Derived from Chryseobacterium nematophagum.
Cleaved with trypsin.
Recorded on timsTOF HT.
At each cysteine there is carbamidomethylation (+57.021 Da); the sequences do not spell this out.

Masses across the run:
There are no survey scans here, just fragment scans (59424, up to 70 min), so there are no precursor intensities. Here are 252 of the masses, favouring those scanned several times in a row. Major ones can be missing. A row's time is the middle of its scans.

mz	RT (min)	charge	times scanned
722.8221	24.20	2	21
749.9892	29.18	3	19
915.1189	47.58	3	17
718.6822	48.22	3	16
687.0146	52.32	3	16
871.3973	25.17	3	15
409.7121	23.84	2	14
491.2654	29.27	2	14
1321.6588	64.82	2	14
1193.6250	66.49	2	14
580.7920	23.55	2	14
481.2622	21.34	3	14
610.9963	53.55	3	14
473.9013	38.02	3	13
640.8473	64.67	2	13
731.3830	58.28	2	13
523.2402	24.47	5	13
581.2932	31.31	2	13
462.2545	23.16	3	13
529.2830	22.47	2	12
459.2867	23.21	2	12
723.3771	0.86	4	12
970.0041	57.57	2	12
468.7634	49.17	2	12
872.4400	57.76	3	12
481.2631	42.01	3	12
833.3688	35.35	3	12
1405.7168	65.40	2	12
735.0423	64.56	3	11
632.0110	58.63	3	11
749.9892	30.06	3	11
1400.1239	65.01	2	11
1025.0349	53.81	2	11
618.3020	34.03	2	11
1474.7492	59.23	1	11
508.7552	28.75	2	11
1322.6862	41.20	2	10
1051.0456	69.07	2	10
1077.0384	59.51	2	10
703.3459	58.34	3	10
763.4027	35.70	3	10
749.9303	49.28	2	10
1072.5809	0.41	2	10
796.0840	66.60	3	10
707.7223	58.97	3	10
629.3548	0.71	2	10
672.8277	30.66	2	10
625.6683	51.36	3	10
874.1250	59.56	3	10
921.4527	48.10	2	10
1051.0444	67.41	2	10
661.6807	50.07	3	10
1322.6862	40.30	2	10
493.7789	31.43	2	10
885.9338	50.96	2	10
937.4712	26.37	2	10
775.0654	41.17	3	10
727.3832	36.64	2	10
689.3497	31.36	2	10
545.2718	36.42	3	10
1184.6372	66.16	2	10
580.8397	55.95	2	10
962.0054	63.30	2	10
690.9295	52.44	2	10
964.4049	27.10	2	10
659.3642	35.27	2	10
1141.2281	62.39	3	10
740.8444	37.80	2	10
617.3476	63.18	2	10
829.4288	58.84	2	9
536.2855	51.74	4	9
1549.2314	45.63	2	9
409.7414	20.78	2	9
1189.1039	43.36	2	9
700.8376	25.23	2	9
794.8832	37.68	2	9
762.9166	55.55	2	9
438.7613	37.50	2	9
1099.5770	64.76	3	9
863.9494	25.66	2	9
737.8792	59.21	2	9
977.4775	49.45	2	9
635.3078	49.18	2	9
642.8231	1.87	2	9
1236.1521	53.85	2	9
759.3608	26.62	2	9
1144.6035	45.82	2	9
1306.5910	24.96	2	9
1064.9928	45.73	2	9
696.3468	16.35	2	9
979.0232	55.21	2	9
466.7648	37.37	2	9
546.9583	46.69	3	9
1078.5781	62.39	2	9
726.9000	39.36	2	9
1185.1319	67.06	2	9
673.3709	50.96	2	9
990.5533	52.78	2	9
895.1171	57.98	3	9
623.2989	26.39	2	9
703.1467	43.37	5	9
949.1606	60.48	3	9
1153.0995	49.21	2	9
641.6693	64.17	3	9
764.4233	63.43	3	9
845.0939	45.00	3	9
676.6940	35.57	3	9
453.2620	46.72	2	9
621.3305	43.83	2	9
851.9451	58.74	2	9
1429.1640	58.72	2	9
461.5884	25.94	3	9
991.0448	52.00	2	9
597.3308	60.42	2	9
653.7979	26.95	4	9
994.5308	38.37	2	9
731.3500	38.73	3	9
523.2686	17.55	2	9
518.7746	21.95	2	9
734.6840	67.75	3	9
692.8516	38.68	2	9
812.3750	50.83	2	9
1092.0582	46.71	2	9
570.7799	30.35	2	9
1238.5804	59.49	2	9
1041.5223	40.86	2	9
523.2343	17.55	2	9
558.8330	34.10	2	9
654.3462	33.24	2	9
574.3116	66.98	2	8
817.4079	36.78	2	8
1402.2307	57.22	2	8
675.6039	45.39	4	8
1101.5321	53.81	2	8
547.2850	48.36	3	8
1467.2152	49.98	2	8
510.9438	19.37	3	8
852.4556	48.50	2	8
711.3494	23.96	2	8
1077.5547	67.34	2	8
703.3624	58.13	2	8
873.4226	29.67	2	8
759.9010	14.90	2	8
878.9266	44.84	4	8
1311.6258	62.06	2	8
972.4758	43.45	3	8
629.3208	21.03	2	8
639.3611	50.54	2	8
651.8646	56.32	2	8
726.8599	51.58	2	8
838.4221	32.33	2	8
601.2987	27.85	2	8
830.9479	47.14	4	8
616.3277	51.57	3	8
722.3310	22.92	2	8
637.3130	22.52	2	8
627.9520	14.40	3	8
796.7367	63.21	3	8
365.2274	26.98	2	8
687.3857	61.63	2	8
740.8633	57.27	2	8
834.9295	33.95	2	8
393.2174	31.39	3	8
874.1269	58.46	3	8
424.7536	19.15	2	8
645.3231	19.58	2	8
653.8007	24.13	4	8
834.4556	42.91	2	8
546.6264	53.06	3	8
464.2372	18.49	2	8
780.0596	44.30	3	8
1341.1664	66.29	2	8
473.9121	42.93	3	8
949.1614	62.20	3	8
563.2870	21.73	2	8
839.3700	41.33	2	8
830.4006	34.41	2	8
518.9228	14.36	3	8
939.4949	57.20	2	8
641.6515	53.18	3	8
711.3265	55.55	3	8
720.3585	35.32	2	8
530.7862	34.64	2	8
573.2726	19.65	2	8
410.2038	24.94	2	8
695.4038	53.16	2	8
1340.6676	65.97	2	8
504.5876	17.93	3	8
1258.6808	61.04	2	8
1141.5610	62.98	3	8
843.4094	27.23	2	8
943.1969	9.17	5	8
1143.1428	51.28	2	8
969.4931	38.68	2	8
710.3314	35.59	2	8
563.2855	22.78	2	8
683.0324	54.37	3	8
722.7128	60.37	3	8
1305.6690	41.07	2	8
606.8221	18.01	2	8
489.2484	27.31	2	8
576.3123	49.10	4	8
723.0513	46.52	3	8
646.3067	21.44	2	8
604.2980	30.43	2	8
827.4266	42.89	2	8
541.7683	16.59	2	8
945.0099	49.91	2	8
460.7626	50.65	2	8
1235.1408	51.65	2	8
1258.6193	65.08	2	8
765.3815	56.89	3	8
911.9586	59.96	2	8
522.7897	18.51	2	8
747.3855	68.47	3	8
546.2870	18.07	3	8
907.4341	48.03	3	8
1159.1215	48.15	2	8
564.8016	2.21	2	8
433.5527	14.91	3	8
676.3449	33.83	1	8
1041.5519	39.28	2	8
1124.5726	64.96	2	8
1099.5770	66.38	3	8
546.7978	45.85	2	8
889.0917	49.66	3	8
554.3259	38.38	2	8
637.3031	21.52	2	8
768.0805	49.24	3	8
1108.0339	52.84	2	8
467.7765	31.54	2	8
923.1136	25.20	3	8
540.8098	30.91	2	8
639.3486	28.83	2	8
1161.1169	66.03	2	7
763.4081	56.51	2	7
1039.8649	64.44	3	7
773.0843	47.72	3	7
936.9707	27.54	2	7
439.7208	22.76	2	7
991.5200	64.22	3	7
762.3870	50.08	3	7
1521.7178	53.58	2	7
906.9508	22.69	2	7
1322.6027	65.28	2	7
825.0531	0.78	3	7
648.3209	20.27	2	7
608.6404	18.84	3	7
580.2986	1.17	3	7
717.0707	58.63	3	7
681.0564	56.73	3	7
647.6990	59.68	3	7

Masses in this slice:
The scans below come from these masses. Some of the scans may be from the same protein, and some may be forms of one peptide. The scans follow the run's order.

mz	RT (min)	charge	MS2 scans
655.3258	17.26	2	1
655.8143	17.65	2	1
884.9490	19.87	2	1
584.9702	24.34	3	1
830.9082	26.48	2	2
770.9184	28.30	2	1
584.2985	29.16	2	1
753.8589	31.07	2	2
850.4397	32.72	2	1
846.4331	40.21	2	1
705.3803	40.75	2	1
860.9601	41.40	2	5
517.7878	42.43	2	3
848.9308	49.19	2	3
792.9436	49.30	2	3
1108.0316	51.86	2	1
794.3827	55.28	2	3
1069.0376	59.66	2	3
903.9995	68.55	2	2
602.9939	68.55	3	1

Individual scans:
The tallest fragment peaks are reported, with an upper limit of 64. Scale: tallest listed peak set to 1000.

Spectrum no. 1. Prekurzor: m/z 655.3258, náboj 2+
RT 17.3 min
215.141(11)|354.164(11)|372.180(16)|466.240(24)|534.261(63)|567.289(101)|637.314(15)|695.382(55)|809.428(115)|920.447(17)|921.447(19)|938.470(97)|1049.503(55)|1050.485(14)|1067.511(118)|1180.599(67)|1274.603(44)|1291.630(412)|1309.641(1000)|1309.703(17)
Candidate: EIEENKTQYR
Confidence: 99%
Next best: none
Fragment annotation:
215.14 → a2
354.16 → b3-18
372.18 → b3
466.24 → y3
534.26 → y8^2
567.29 → y4
695.38 → y5
809.43 → y6
920.45 → y7-18
921.45 → y7-17
938.47 → y7
1049.50 → y8-18
1050.49 → y8-17
1067.51 → y8
1180.60 → y9
1309.64 → p

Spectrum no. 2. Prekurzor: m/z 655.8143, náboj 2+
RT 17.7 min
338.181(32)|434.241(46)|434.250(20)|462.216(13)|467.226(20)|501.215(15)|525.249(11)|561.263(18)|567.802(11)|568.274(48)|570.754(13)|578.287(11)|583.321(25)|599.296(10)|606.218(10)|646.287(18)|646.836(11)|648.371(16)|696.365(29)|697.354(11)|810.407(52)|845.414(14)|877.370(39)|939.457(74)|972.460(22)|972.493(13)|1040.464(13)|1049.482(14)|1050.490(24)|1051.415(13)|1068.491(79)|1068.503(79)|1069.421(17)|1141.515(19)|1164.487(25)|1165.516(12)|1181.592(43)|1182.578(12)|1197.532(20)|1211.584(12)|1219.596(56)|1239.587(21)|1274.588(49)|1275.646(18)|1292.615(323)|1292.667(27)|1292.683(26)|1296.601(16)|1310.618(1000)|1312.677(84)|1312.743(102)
Relative to scan 1, the neutral mass is about 0.98 Da heavier. Moved by the same mass: scan 1's y3 to 467.23, y4 to 568.27, y5 to 696.37, y6 to 810.41, y7 to 939.46.
Candidate: EIEENKTQ(+0.98)YR
Confidence: 98%
Next best: none
Fragment annotation:
338.18 → y2
467.23 → y3
501.22 → b4
568.27 → y4
696.37 → y5
810.41 → y6
939.46 → y7
1050.49 → y8-18
1068.49 → y8
1181.59 → y9
1310.62 → p

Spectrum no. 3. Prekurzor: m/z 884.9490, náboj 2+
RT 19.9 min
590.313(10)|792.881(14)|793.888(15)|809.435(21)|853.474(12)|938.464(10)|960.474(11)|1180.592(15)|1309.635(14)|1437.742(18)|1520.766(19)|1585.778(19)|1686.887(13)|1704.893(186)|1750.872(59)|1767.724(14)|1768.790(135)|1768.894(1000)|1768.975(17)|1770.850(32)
Against scan 1, the neutral mass is about 459.25 Da heavier. Recurring here: that scan's y6, y7 and y9.
Candidate: AIM(+15.99)KEIEENKTQYR
Confidence: 90%
Next best: none
Fragment annotation:
792.88 → y12^2
809.44 → y6
938.46 → y7
960.47 → b8
1180.59 → y9
1309.64 → y10
1437.74 → y11
1520.77 → y12-64
1768.89 → p

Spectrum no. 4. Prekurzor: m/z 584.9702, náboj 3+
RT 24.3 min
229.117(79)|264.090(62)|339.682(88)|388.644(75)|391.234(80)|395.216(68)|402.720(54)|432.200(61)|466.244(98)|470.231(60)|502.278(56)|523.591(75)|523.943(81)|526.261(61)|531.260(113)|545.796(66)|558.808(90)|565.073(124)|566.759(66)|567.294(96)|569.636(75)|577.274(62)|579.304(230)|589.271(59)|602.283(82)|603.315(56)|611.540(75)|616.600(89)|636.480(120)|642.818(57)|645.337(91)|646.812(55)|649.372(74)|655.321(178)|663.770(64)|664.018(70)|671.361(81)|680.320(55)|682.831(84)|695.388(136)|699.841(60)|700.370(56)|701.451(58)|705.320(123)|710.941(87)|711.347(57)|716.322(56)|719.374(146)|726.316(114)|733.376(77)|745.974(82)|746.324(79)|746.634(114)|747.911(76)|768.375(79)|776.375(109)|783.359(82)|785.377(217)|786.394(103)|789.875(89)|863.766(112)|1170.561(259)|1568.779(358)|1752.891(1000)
Compared with scan 1, the neutral mass is about 443.25 Da heavier. Shared peaks include that scan's y3, y4 and y5.
Candidate: AIMKEIEENKTQYR
Confidence: 90%
Next best: none
Fragment annotation:
339.68 → y5-17^2
466.24 → y3
567.29 → y4
579.30 → p-17^3
646.81 → y10-17^2
655.32 → y10^2
695.39 → y5
719.37 → y11^2
776.38 → y12-17^2
1568.78 → y12

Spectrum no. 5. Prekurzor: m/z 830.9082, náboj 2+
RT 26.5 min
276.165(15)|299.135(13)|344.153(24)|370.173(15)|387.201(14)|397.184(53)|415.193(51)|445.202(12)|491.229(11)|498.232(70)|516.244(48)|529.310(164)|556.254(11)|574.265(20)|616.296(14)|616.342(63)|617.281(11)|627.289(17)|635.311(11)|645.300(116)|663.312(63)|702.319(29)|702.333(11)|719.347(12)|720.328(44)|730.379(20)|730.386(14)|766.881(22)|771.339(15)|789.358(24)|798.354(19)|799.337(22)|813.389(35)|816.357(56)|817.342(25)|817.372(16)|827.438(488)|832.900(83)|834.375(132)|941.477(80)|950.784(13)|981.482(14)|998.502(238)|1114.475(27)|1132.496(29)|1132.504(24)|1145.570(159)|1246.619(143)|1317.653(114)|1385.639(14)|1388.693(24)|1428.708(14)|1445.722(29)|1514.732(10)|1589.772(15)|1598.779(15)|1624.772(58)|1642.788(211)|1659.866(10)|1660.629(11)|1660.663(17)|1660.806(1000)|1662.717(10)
Candidate: AGSGAATFGNPNSPGVTR
Confidence: 99%
Next best: none
Fragment annotation:
276.17 → y2
299.14 → int(PNS)
344.15 → b5
387.20 → a6
397.18 → b6-18
415.19 → b6
498.23 → b7-18
516.24 → b7
529.31 → y5
616.34 → y6
635.31 → a8
645.30 → b8-18
663.31 → b8
702.32 → b9-18
720.33 → b9
730.39 → y7
766.88 → y16^2
816.36 → b10-18
817.34 → b10-17
827.44 → y8
834.38 → b10
941.48 → y9
981.48 → y10-17
998.50 → y10
1132.50 → b13
1145.57 → y11
1246.62 → y12
1317.65 → y13
1385.64 → b16
1388.69 → y14
1445.72 → y15
1514.73 → y16-18
1589.77 → y17
1660.81 → p

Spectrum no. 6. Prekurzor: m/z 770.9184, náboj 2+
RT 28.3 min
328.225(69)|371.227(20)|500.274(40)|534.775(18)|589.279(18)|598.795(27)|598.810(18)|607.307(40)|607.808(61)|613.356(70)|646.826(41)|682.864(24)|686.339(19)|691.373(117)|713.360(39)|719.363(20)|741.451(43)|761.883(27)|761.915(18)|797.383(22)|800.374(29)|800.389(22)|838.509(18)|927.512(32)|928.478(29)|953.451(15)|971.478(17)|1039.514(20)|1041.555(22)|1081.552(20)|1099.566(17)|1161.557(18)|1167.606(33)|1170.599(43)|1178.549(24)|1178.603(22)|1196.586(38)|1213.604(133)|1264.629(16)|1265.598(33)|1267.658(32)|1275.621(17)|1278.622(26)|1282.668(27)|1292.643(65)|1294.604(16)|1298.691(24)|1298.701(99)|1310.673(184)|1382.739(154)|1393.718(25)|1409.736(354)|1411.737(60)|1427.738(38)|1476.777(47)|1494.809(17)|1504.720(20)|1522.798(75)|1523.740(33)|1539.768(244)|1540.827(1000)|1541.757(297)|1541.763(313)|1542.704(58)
Candidate: IEKELKGEGDNPVL
Confidence: 99%
Next best: none
Fragment annotation:
328.23 → y3
371.23 → b3
500.27 → b4
598.80 → b11-17^2
607.31 → b11^2
613.36 → b5
646.83 → b12-18^2
741.45 → b6
761.92 → p-18^2
800.37 → y8
927.51 → b8
928.48 → y9
1041.56 → y10
1081.55 → b10-18
1099.57 → b10
1170.60 → y11
1196.59 → b11-17
1213.60 → b11
1282.67 → a12
1292.64 → b12-18
1298.69 → y12
1310.67 → b12
1409.74 → b13
1427.74 → y13
1540.83 → p

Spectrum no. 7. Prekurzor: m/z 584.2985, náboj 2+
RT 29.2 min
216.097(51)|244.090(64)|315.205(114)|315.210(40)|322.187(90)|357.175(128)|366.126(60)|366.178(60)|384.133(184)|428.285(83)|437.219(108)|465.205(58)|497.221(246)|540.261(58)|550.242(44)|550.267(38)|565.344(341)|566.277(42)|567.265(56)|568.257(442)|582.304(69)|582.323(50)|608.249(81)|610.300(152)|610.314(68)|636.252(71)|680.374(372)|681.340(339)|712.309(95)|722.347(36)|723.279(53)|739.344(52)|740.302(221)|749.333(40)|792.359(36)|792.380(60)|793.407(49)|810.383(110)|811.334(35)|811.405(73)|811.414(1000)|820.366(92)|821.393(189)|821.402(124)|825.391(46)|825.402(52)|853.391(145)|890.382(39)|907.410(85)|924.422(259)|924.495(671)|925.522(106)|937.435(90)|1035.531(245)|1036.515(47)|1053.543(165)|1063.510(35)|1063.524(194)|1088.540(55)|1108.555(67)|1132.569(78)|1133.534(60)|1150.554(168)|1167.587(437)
Candidate: NEIMDHLAPK
Confidence: 99%
Next best: none
Fragment annotation:
216.10 → a2
244.09 → b2
315.21 → y3
322.19 → int(HLA)
357.18 → b3
366.18 → int(DHL)
384.13 → int(MDH)
428.29 → y4
497.22 → int(IMDH)
565.34 → y5
680.37 → y6
712.31 → a6
723.28 → b6-17
740.30 → b6
793.41 → y7-18
811.41 → y7
825.39 → a7
853.39 → b7
907.41 → b8-17
924.42 → b8
924.50 → y8
1035.53 → y9-18
1036.52 → y9-17
1053.54 → y9
1167.59 → p

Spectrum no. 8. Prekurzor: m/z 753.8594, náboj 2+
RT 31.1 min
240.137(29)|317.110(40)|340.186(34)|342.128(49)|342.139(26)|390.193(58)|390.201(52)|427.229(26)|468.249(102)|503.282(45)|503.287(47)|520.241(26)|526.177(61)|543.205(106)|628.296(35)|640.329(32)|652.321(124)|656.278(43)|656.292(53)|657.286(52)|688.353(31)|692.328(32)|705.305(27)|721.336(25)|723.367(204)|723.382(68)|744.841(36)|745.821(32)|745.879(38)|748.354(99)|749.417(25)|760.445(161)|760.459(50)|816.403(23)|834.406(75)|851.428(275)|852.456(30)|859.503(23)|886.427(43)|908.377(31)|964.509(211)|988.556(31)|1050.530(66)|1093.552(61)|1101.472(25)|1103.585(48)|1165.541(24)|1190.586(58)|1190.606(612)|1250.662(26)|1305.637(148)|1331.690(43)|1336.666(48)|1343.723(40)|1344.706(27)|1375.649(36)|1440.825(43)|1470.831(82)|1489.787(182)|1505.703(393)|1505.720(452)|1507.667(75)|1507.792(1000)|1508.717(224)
Candidate: SNDPEIQGYINEK
Confidence: 99%
Next best: none
Fragment annotation:
317.11 → b3
340.19 → int(PEI)
342.13 → int(DPE)
390.20 → y3
468.25 → int(PEIQ)
503.28 → y4
520.24 → int(YINE)
526.18 → b5-17
543.21 → b5
628.30 → a6
656.29 → b6
723.37 → y6
834.41 → y7-17
851.43 → y7
964.51 → y8
1093.55 → y9
1190.61 → y10
1305.64 → y11

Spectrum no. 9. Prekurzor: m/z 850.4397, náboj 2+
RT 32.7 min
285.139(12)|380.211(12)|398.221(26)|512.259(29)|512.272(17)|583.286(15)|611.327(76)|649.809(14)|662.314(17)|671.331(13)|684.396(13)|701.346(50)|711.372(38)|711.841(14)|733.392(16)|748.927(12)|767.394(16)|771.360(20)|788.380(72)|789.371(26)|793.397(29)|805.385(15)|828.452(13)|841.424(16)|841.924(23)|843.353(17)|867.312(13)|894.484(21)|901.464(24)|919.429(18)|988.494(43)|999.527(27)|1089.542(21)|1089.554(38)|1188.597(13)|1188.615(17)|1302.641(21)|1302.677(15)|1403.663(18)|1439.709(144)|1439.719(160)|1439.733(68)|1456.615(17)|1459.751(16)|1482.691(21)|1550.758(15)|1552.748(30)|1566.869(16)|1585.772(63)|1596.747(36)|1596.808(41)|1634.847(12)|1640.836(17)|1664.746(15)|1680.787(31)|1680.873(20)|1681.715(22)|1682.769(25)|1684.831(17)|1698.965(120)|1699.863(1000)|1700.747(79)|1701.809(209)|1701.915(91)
Candidate: LFHNVTSISPNDVEK
Confidence: 99%
Next best: none
Fragment annotation:
380.21 → b3-18
398.22 → b3
512.26 → b4
611.33 → b5
701.35 → y6
711.84 → y13-17^2
771.36 → y7-17
788.38 → y7
841.42 → p-18^2
841.92 → p-17^2
894.48 → b8-18
901.46 → y8
988.49 → y9
999.53 → b9
1089.54 → y10
1188.62 → y11
1302.64 → y12
1439.71 → y13
1699.86 → p

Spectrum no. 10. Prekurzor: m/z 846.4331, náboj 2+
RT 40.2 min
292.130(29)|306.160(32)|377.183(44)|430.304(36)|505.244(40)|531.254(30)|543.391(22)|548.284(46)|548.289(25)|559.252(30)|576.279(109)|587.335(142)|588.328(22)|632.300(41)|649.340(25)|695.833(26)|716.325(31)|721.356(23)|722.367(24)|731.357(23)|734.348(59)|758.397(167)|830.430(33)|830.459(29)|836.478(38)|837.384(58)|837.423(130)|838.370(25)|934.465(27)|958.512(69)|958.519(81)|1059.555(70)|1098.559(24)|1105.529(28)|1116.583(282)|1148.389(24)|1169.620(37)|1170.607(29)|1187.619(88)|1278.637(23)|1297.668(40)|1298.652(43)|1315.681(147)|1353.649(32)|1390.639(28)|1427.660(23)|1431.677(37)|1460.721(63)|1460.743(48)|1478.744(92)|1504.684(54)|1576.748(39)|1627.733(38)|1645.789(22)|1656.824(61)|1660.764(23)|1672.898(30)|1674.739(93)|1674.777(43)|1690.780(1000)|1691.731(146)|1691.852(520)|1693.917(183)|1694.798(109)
Candidate: GGVYQAGTLSGNPLAMR
Confidence: 99%
Next best: none
Fragment annotation:
306.16 → y2
377.18 → b4
505.24 → b5
548.28 → a6
559.25 → b6-17
576.28 → b6
587.34 → y5
649.34 → y13-18^2
731.36 → y14-17^2
734.35 → b8
758.40 → y7
837.42 → p-18^2
934.47 → b10
958.51 → y9
1059.56 → y10
1105.53 → b12
1116.58 → y11
1169.62 → y12-18
1170.61 → y12-17
1187.62 → y12
1297.67 → b14-18
1298.65 → b14-17
1460.72 → y14-18
1478.74 → y14
1691.85 → p

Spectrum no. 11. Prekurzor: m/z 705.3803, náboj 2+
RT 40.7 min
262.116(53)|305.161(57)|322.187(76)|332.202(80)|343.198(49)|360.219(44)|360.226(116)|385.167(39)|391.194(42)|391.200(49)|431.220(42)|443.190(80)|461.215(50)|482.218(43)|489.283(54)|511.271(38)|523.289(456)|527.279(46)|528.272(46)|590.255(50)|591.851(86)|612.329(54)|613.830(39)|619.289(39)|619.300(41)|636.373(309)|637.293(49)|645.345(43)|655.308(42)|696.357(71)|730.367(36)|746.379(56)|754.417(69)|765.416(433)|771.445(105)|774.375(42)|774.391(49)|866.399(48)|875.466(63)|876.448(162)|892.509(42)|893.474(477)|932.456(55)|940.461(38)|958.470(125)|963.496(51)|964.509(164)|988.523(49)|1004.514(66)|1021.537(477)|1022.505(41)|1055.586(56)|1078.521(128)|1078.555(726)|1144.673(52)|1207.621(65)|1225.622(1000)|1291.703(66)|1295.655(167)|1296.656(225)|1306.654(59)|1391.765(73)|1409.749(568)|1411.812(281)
Candidate: LAFGGAQELYNVK
Confidence: 99%
Next best: none
Fragment annotation:
332.20 → b3
343.20 → y3-17
360.23 → y3
391.20 → int(LYN)
511.27 → y9^2
523.29 → y4
636.37 → y5
645.35 → b7
765.42 → y6
774.38 → b8
875.47 → y7-18
876.45 → y7-17
893.47 → y7
964.51 → y8
1004.51 → y9-17
1021.54 → y9
1078.56 → y10
1207.62 → y11-18
1225.62 → y11
1296.66 → y12
1409.75 → p

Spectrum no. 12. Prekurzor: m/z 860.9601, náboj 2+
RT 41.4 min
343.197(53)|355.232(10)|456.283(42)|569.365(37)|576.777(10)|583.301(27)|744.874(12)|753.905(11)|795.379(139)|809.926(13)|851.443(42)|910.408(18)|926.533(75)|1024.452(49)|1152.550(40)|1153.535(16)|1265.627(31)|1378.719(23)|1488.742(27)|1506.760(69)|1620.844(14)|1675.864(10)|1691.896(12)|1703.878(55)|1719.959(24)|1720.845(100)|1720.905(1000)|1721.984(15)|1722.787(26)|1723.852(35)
Candidate: TLQIIKNDPDFFNR
Confidence: 99%
Next best: none
Fragment annotation:
343.20 → b3
355.23 → int(LQI)
456.28 → b4
569.37 → b5
576.78 → y9^2
583.30 → y4
744.87 → y12-18^2
795.38 → y6
910.41 → y7
926.53 → b8
1024.45 → y8
1152.55 → y9
1265.63 → y10
1378.72 → y11
1488.74 → y12-18
1506.76 → y12
1720.91 → p

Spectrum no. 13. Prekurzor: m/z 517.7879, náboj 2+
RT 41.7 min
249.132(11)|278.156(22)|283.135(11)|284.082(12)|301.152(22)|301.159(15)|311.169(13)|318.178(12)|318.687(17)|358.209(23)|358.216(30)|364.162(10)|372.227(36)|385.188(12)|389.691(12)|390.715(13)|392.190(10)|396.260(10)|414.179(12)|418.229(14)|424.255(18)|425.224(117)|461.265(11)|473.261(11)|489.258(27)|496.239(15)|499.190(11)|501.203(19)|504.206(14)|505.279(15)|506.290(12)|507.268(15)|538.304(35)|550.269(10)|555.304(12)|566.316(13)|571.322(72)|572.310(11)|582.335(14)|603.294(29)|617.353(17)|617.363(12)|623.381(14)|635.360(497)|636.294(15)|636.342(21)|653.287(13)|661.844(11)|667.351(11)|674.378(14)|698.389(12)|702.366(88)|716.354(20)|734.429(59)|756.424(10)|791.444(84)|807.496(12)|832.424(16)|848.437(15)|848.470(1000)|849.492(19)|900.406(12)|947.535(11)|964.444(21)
Candidate: SVGGVPIFMK
Confidence: 99%
Next best: none
Fragment annotation:
278.16 → y2
283.14 → b4-18
301.15 → b4
318.18 → y5^2
358.22 → int(PIF)
425.22 → y3
538.30 → y4
635.36 → y5
734.43 → y6
791.44 → y7
848.47 → y8
947.54 → y9

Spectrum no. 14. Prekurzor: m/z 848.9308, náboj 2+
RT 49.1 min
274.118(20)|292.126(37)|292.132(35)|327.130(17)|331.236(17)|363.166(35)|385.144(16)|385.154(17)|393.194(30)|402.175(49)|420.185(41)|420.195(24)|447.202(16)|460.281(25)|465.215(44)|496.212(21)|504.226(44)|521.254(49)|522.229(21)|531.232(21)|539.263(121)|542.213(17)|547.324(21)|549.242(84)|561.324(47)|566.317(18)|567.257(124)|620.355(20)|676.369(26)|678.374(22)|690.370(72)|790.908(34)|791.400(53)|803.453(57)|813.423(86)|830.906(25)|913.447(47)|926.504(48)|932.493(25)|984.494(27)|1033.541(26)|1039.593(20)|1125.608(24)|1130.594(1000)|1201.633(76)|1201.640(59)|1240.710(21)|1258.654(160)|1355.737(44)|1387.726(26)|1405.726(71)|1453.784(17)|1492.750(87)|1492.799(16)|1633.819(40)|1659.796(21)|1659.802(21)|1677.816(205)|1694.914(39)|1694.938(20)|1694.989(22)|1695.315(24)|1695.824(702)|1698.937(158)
Candidate: GFSFGAPTELETEIAK
Confidence: 99%
Next best: none
Fragment annotation:
274.12 → b3-18
292.13 → b3
331.24 → y3
363.17 → int(SFGA)
460.28 → y4
496.21 → b5
539.26 → a6
549.24 → b6-18
561.32 → y5
567.26 → b6
690.37 → y6
803.45 → y7
932.49 → y8
1033.54 → y9
1130.59 → y10
1201.63 → y11
1258.65 → y12
1387.73 → y13-18
1405.73 → y13
1492.75 → y14

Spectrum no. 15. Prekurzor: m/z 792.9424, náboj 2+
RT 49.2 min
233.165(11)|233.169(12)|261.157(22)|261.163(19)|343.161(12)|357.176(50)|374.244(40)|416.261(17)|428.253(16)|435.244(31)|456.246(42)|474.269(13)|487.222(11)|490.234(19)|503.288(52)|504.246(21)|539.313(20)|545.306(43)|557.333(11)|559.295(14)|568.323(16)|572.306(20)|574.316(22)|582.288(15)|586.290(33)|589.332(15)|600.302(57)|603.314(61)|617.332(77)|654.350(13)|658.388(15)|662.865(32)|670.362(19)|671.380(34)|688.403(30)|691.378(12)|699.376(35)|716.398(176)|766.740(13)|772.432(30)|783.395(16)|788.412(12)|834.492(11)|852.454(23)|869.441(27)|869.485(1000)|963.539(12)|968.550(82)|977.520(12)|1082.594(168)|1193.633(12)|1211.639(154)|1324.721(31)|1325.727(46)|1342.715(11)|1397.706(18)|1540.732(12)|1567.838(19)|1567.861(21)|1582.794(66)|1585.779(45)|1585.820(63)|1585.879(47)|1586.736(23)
Candidate: FIIENVPNIEQIR
Confidence: 99%
Next best: none
Fragment annotation:
233.17 → a2
261.16 → b2
343.16 → int(ENV)
357.18 → int(IEN)
374.24 → b3
416.26 → y3
435.24 → y7^2
456.25 → int(IENV)
503.29 → b4
545.31 → y4
582.29 → int(PNIEQ)
589.33 → a5
600.30 → b5-17
617.33 → b5
654.35 → y11-17^2
658.39 → y5
662.87 → y11^2
688.40 → a6
699.38 → b6-17
716.40 → b6
772.43 → y6
852.45 → y7-17
869.49 → y7
968.55 → y8
1082.59 → y9
1193.63 → y10-18
1211.64 → y10
1324.72 → y11
1325.73 → y11 M+1

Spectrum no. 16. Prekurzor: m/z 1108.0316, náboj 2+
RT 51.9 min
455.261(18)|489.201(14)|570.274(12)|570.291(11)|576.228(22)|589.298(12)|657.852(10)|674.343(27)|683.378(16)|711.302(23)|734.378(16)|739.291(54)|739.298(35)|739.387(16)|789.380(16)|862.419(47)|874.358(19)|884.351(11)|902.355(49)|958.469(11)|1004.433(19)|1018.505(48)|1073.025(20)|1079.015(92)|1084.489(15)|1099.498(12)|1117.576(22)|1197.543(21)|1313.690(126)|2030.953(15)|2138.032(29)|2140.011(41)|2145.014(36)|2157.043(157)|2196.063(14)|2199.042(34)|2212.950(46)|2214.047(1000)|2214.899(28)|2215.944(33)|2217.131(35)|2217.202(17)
Candidate: SPEFDYYPVVGVSWTQANR
Confidence: 90%
Next best: none
Fragment annotation:
576.23 → b5
589.30 → y5
739.29 → b6
862.42 → y7
874.36 → a7
884.35 → b7-18
902.36 → b7
1018.51 → y9
1117.58 → y10
1197.54 → b10
1313.69 → y12
2030.95 → y17

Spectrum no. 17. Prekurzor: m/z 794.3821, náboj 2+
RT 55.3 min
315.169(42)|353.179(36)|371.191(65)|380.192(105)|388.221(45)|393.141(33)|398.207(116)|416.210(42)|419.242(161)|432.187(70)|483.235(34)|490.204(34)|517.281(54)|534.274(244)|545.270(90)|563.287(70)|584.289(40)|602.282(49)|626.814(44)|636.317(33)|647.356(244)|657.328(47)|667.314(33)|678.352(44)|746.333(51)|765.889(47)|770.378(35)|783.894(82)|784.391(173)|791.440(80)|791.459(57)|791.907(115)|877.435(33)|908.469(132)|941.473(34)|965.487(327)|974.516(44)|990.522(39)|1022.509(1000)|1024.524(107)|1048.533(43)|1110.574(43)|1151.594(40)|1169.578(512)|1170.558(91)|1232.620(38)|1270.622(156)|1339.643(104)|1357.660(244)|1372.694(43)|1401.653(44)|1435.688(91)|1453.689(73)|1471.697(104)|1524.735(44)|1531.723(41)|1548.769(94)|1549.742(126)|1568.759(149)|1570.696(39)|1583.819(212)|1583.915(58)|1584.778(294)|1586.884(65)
Candidate: YNDFEQIQDLFR
Confidence: 90%
Next best: none
Fragment annotation:
393.14 → b3
678.35 → y5
791.44 → y6
1048.53 → y8
Further peaks fit a co-eluting peptide: INSTFGGNFIDMLR, 2+, precursor 792.90. Ions: b3 315.17, y3 419.24, y4 534.27, b5 563.29, y5 647.36, y7 908.47, y8 965.49, y9 1022.51, y10 1169.58, y11 1270.62, y12 1357.66, y13 1471.70

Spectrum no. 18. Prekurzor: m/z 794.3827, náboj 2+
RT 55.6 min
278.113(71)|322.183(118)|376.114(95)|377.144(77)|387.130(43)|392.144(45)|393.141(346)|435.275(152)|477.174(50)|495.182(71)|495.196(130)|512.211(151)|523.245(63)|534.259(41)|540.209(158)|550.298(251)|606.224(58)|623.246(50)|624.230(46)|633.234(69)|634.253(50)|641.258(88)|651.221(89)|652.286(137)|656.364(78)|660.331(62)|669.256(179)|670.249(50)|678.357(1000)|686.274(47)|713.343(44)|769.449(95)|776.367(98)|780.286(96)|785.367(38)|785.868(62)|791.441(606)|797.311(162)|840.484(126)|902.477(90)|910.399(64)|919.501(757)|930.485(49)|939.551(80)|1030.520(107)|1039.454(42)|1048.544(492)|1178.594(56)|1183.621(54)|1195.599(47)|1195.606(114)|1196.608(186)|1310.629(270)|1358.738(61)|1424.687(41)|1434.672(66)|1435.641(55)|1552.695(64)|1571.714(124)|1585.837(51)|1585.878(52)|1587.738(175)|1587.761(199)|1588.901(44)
Same precursor as scan 17 and at about the same time. Shared peaks include scan 17's b3, y5, y6 and y8.
Candidate: YNDFEQIQDLFR
Confidence: 99%
Next best: none
Fragment annotation:
278.11 → b2
376.11 → b3-17
377.14 → int(NDF)
392.14 → int(DFE)
393.14 → b3
435.28 → y3
512.21 → a4
540.21 → b4
550.30 → y4
641.26 → a5
669.26 → b5
678.36 → y5
780.29 → b6-17
785.37 → p-18^2
785.87 → p-17^2
791.44 → y6
797.31 → b6
902.48 → y7-17
910.40 → b7
919.50 → y7
1048.54 → y8
1178.59 → y9-17
1195.61 → y9
1310.63 → y10
1424.69 → y11
1587.74 → p

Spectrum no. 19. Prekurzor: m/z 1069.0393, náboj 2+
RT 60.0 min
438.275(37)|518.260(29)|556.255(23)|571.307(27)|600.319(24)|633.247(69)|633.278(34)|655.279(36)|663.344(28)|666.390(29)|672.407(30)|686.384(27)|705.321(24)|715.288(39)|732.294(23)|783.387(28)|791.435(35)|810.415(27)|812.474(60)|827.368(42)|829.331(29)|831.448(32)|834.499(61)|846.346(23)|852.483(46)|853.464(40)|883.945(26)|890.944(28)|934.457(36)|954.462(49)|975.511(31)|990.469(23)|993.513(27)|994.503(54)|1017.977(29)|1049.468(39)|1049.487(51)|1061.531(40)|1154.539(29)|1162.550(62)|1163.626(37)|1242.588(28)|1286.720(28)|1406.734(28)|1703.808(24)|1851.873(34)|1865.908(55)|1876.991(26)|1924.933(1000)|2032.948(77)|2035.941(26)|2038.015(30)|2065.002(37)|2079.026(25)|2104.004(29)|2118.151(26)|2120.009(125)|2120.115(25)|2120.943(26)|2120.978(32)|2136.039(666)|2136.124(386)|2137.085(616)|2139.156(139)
Candidate: VIPQLNFYLDTSLDDVER
Confidence: 99%
Next best: none
Fragment annotation:
438.28 → b4
518.26 → y4
600.32 → int(PQLNF)
633.28 → y5
812.47 → b7
934.46 → y8
954.46 → y16-17^2
975.51 → b8
1049.47 → y9
1162.55 → y10
1924.93 → y16
2038.02 → y17
2137.09 → p

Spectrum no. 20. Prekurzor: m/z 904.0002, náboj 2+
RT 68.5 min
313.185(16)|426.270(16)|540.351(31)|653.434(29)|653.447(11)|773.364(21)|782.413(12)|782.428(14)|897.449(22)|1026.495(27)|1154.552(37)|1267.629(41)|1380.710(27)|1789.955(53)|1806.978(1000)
Candidate: KVAQIIQEDFAELFR
Confidence: 90%
Next best: none
Fragment annotation:
540.35 → b5
653.43 → b6
782.41 → y6
897.45 → y7
1026.50 → y8
1154.55 → y9
1267.63 → y10
1380.71 → y11
1806.98 → p

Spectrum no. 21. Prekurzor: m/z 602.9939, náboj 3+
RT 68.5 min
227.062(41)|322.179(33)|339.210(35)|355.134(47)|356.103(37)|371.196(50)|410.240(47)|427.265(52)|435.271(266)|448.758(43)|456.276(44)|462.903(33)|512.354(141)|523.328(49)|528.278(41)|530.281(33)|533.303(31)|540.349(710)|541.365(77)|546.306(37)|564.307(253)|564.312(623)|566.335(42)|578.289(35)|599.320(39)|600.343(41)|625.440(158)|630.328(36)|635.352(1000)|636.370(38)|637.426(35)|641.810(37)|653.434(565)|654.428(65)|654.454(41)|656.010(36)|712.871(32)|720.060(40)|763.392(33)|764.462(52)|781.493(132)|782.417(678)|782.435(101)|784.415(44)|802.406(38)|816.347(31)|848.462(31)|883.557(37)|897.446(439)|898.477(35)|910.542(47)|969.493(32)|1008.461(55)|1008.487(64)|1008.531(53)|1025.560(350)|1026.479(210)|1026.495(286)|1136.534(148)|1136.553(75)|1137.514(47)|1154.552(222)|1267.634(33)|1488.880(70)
The same neutral mass as scan 20, in a different charge state and at about the same time. Shared peaks include scan 20's b5, b6, y6, y7, y8, y9 and y10.
Candidate: KVAQIIQEDFAELFR
Confidence: 99%
Next best: none
Fragment annotation:
410.24 → b4-17
427.27 → b4
435.27 → y3
512.35 → a5
523.33 → b5-17
540.35 → b5
546.31 → y4-18
564.31 → y4
625.44 → a6
635.35 → y5
653.43 → b6
764.46 → b7-17
781.49 → b7
782.42 → y6
897.45 → y7
910.54 → b8
1008.49 → y8-18
1008.53 → b9-17
1025.56 → b9
1026.50 → y8
1136.53 → y9-18
1137.51 → y9-17
1154.55 → y9
1267.63 → y10

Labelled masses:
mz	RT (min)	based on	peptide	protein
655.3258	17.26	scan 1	EIEENKTQYR	rbfA
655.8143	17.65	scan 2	EIEENKTQ(+0.98)YR	rbfA
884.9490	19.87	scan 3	AIM(+15.99)KEIEENKTQYR	rbfA
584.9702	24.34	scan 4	AIMKEIEENKTQYR	rbfA
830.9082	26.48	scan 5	AGSGAATFGNPNSPGVTR	hemL
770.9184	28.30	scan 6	IEKELKGEGDNPVL	rbfA
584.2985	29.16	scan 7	NEIMDHLAPK	hemL
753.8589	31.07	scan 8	SNDPEIQGYINEK	gldJ
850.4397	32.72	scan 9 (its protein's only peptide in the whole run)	LFHNVTSISPNDVEK	TonB-dependent receptor (A0A3M7L9J1) (rests on one peptide)
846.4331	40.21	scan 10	GGVYQAGTLSGNPLAMR	hemL
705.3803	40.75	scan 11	LAFGGAQELYNVK	hemL
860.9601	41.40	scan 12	TLQIIKNDPDFFNR	hemL
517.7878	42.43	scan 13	SVGGVPIFMK	hemL
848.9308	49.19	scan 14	GFSFGAPTELETEIAK	hemL
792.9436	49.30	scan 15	FIIENVPNIEQIR	hemL
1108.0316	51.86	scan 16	SPEFDYYPVVGVSWTQANR	gldJ
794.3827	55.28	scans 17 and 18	YNDFEQIQDLFR	hemL
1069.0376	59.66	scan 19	VIPQLNFYLDTSLDDVER	rbfA
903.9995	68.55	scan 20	KVAQIIQEDFAELFR	rbfA
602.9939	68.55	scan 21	KVAQIIQEDFAELFR	rbfA

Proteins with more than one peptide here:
- Scans 1, 2, 3, 4, 6, 19, 20 and 21: 5 peptides of Ribosome-binding factor A (rbfA, A0A3M7TGP9). These scans cover residues 8-22, 62-75 and 88-119 of its 119 residues.
- Scans 5, 7, 10, 11, 12, 13, 14, 15, 17 and 18: 9 peptides of Glutamate-1-semialdehyde 2,1-aminomutase (hemL, A0A3M7LBL9). These scans cover residues 30-39, 84-112, 155-172, 183-194, 247-259, 282-308 and 313-326 of its 427 residues.
- Scans 8 and 16: 2 peptides of Gliding motility lipoprotein GldJ (gldJ, A0A3M7TE84). These scans cover residues 157-175 and 219-231 of its 533 residues.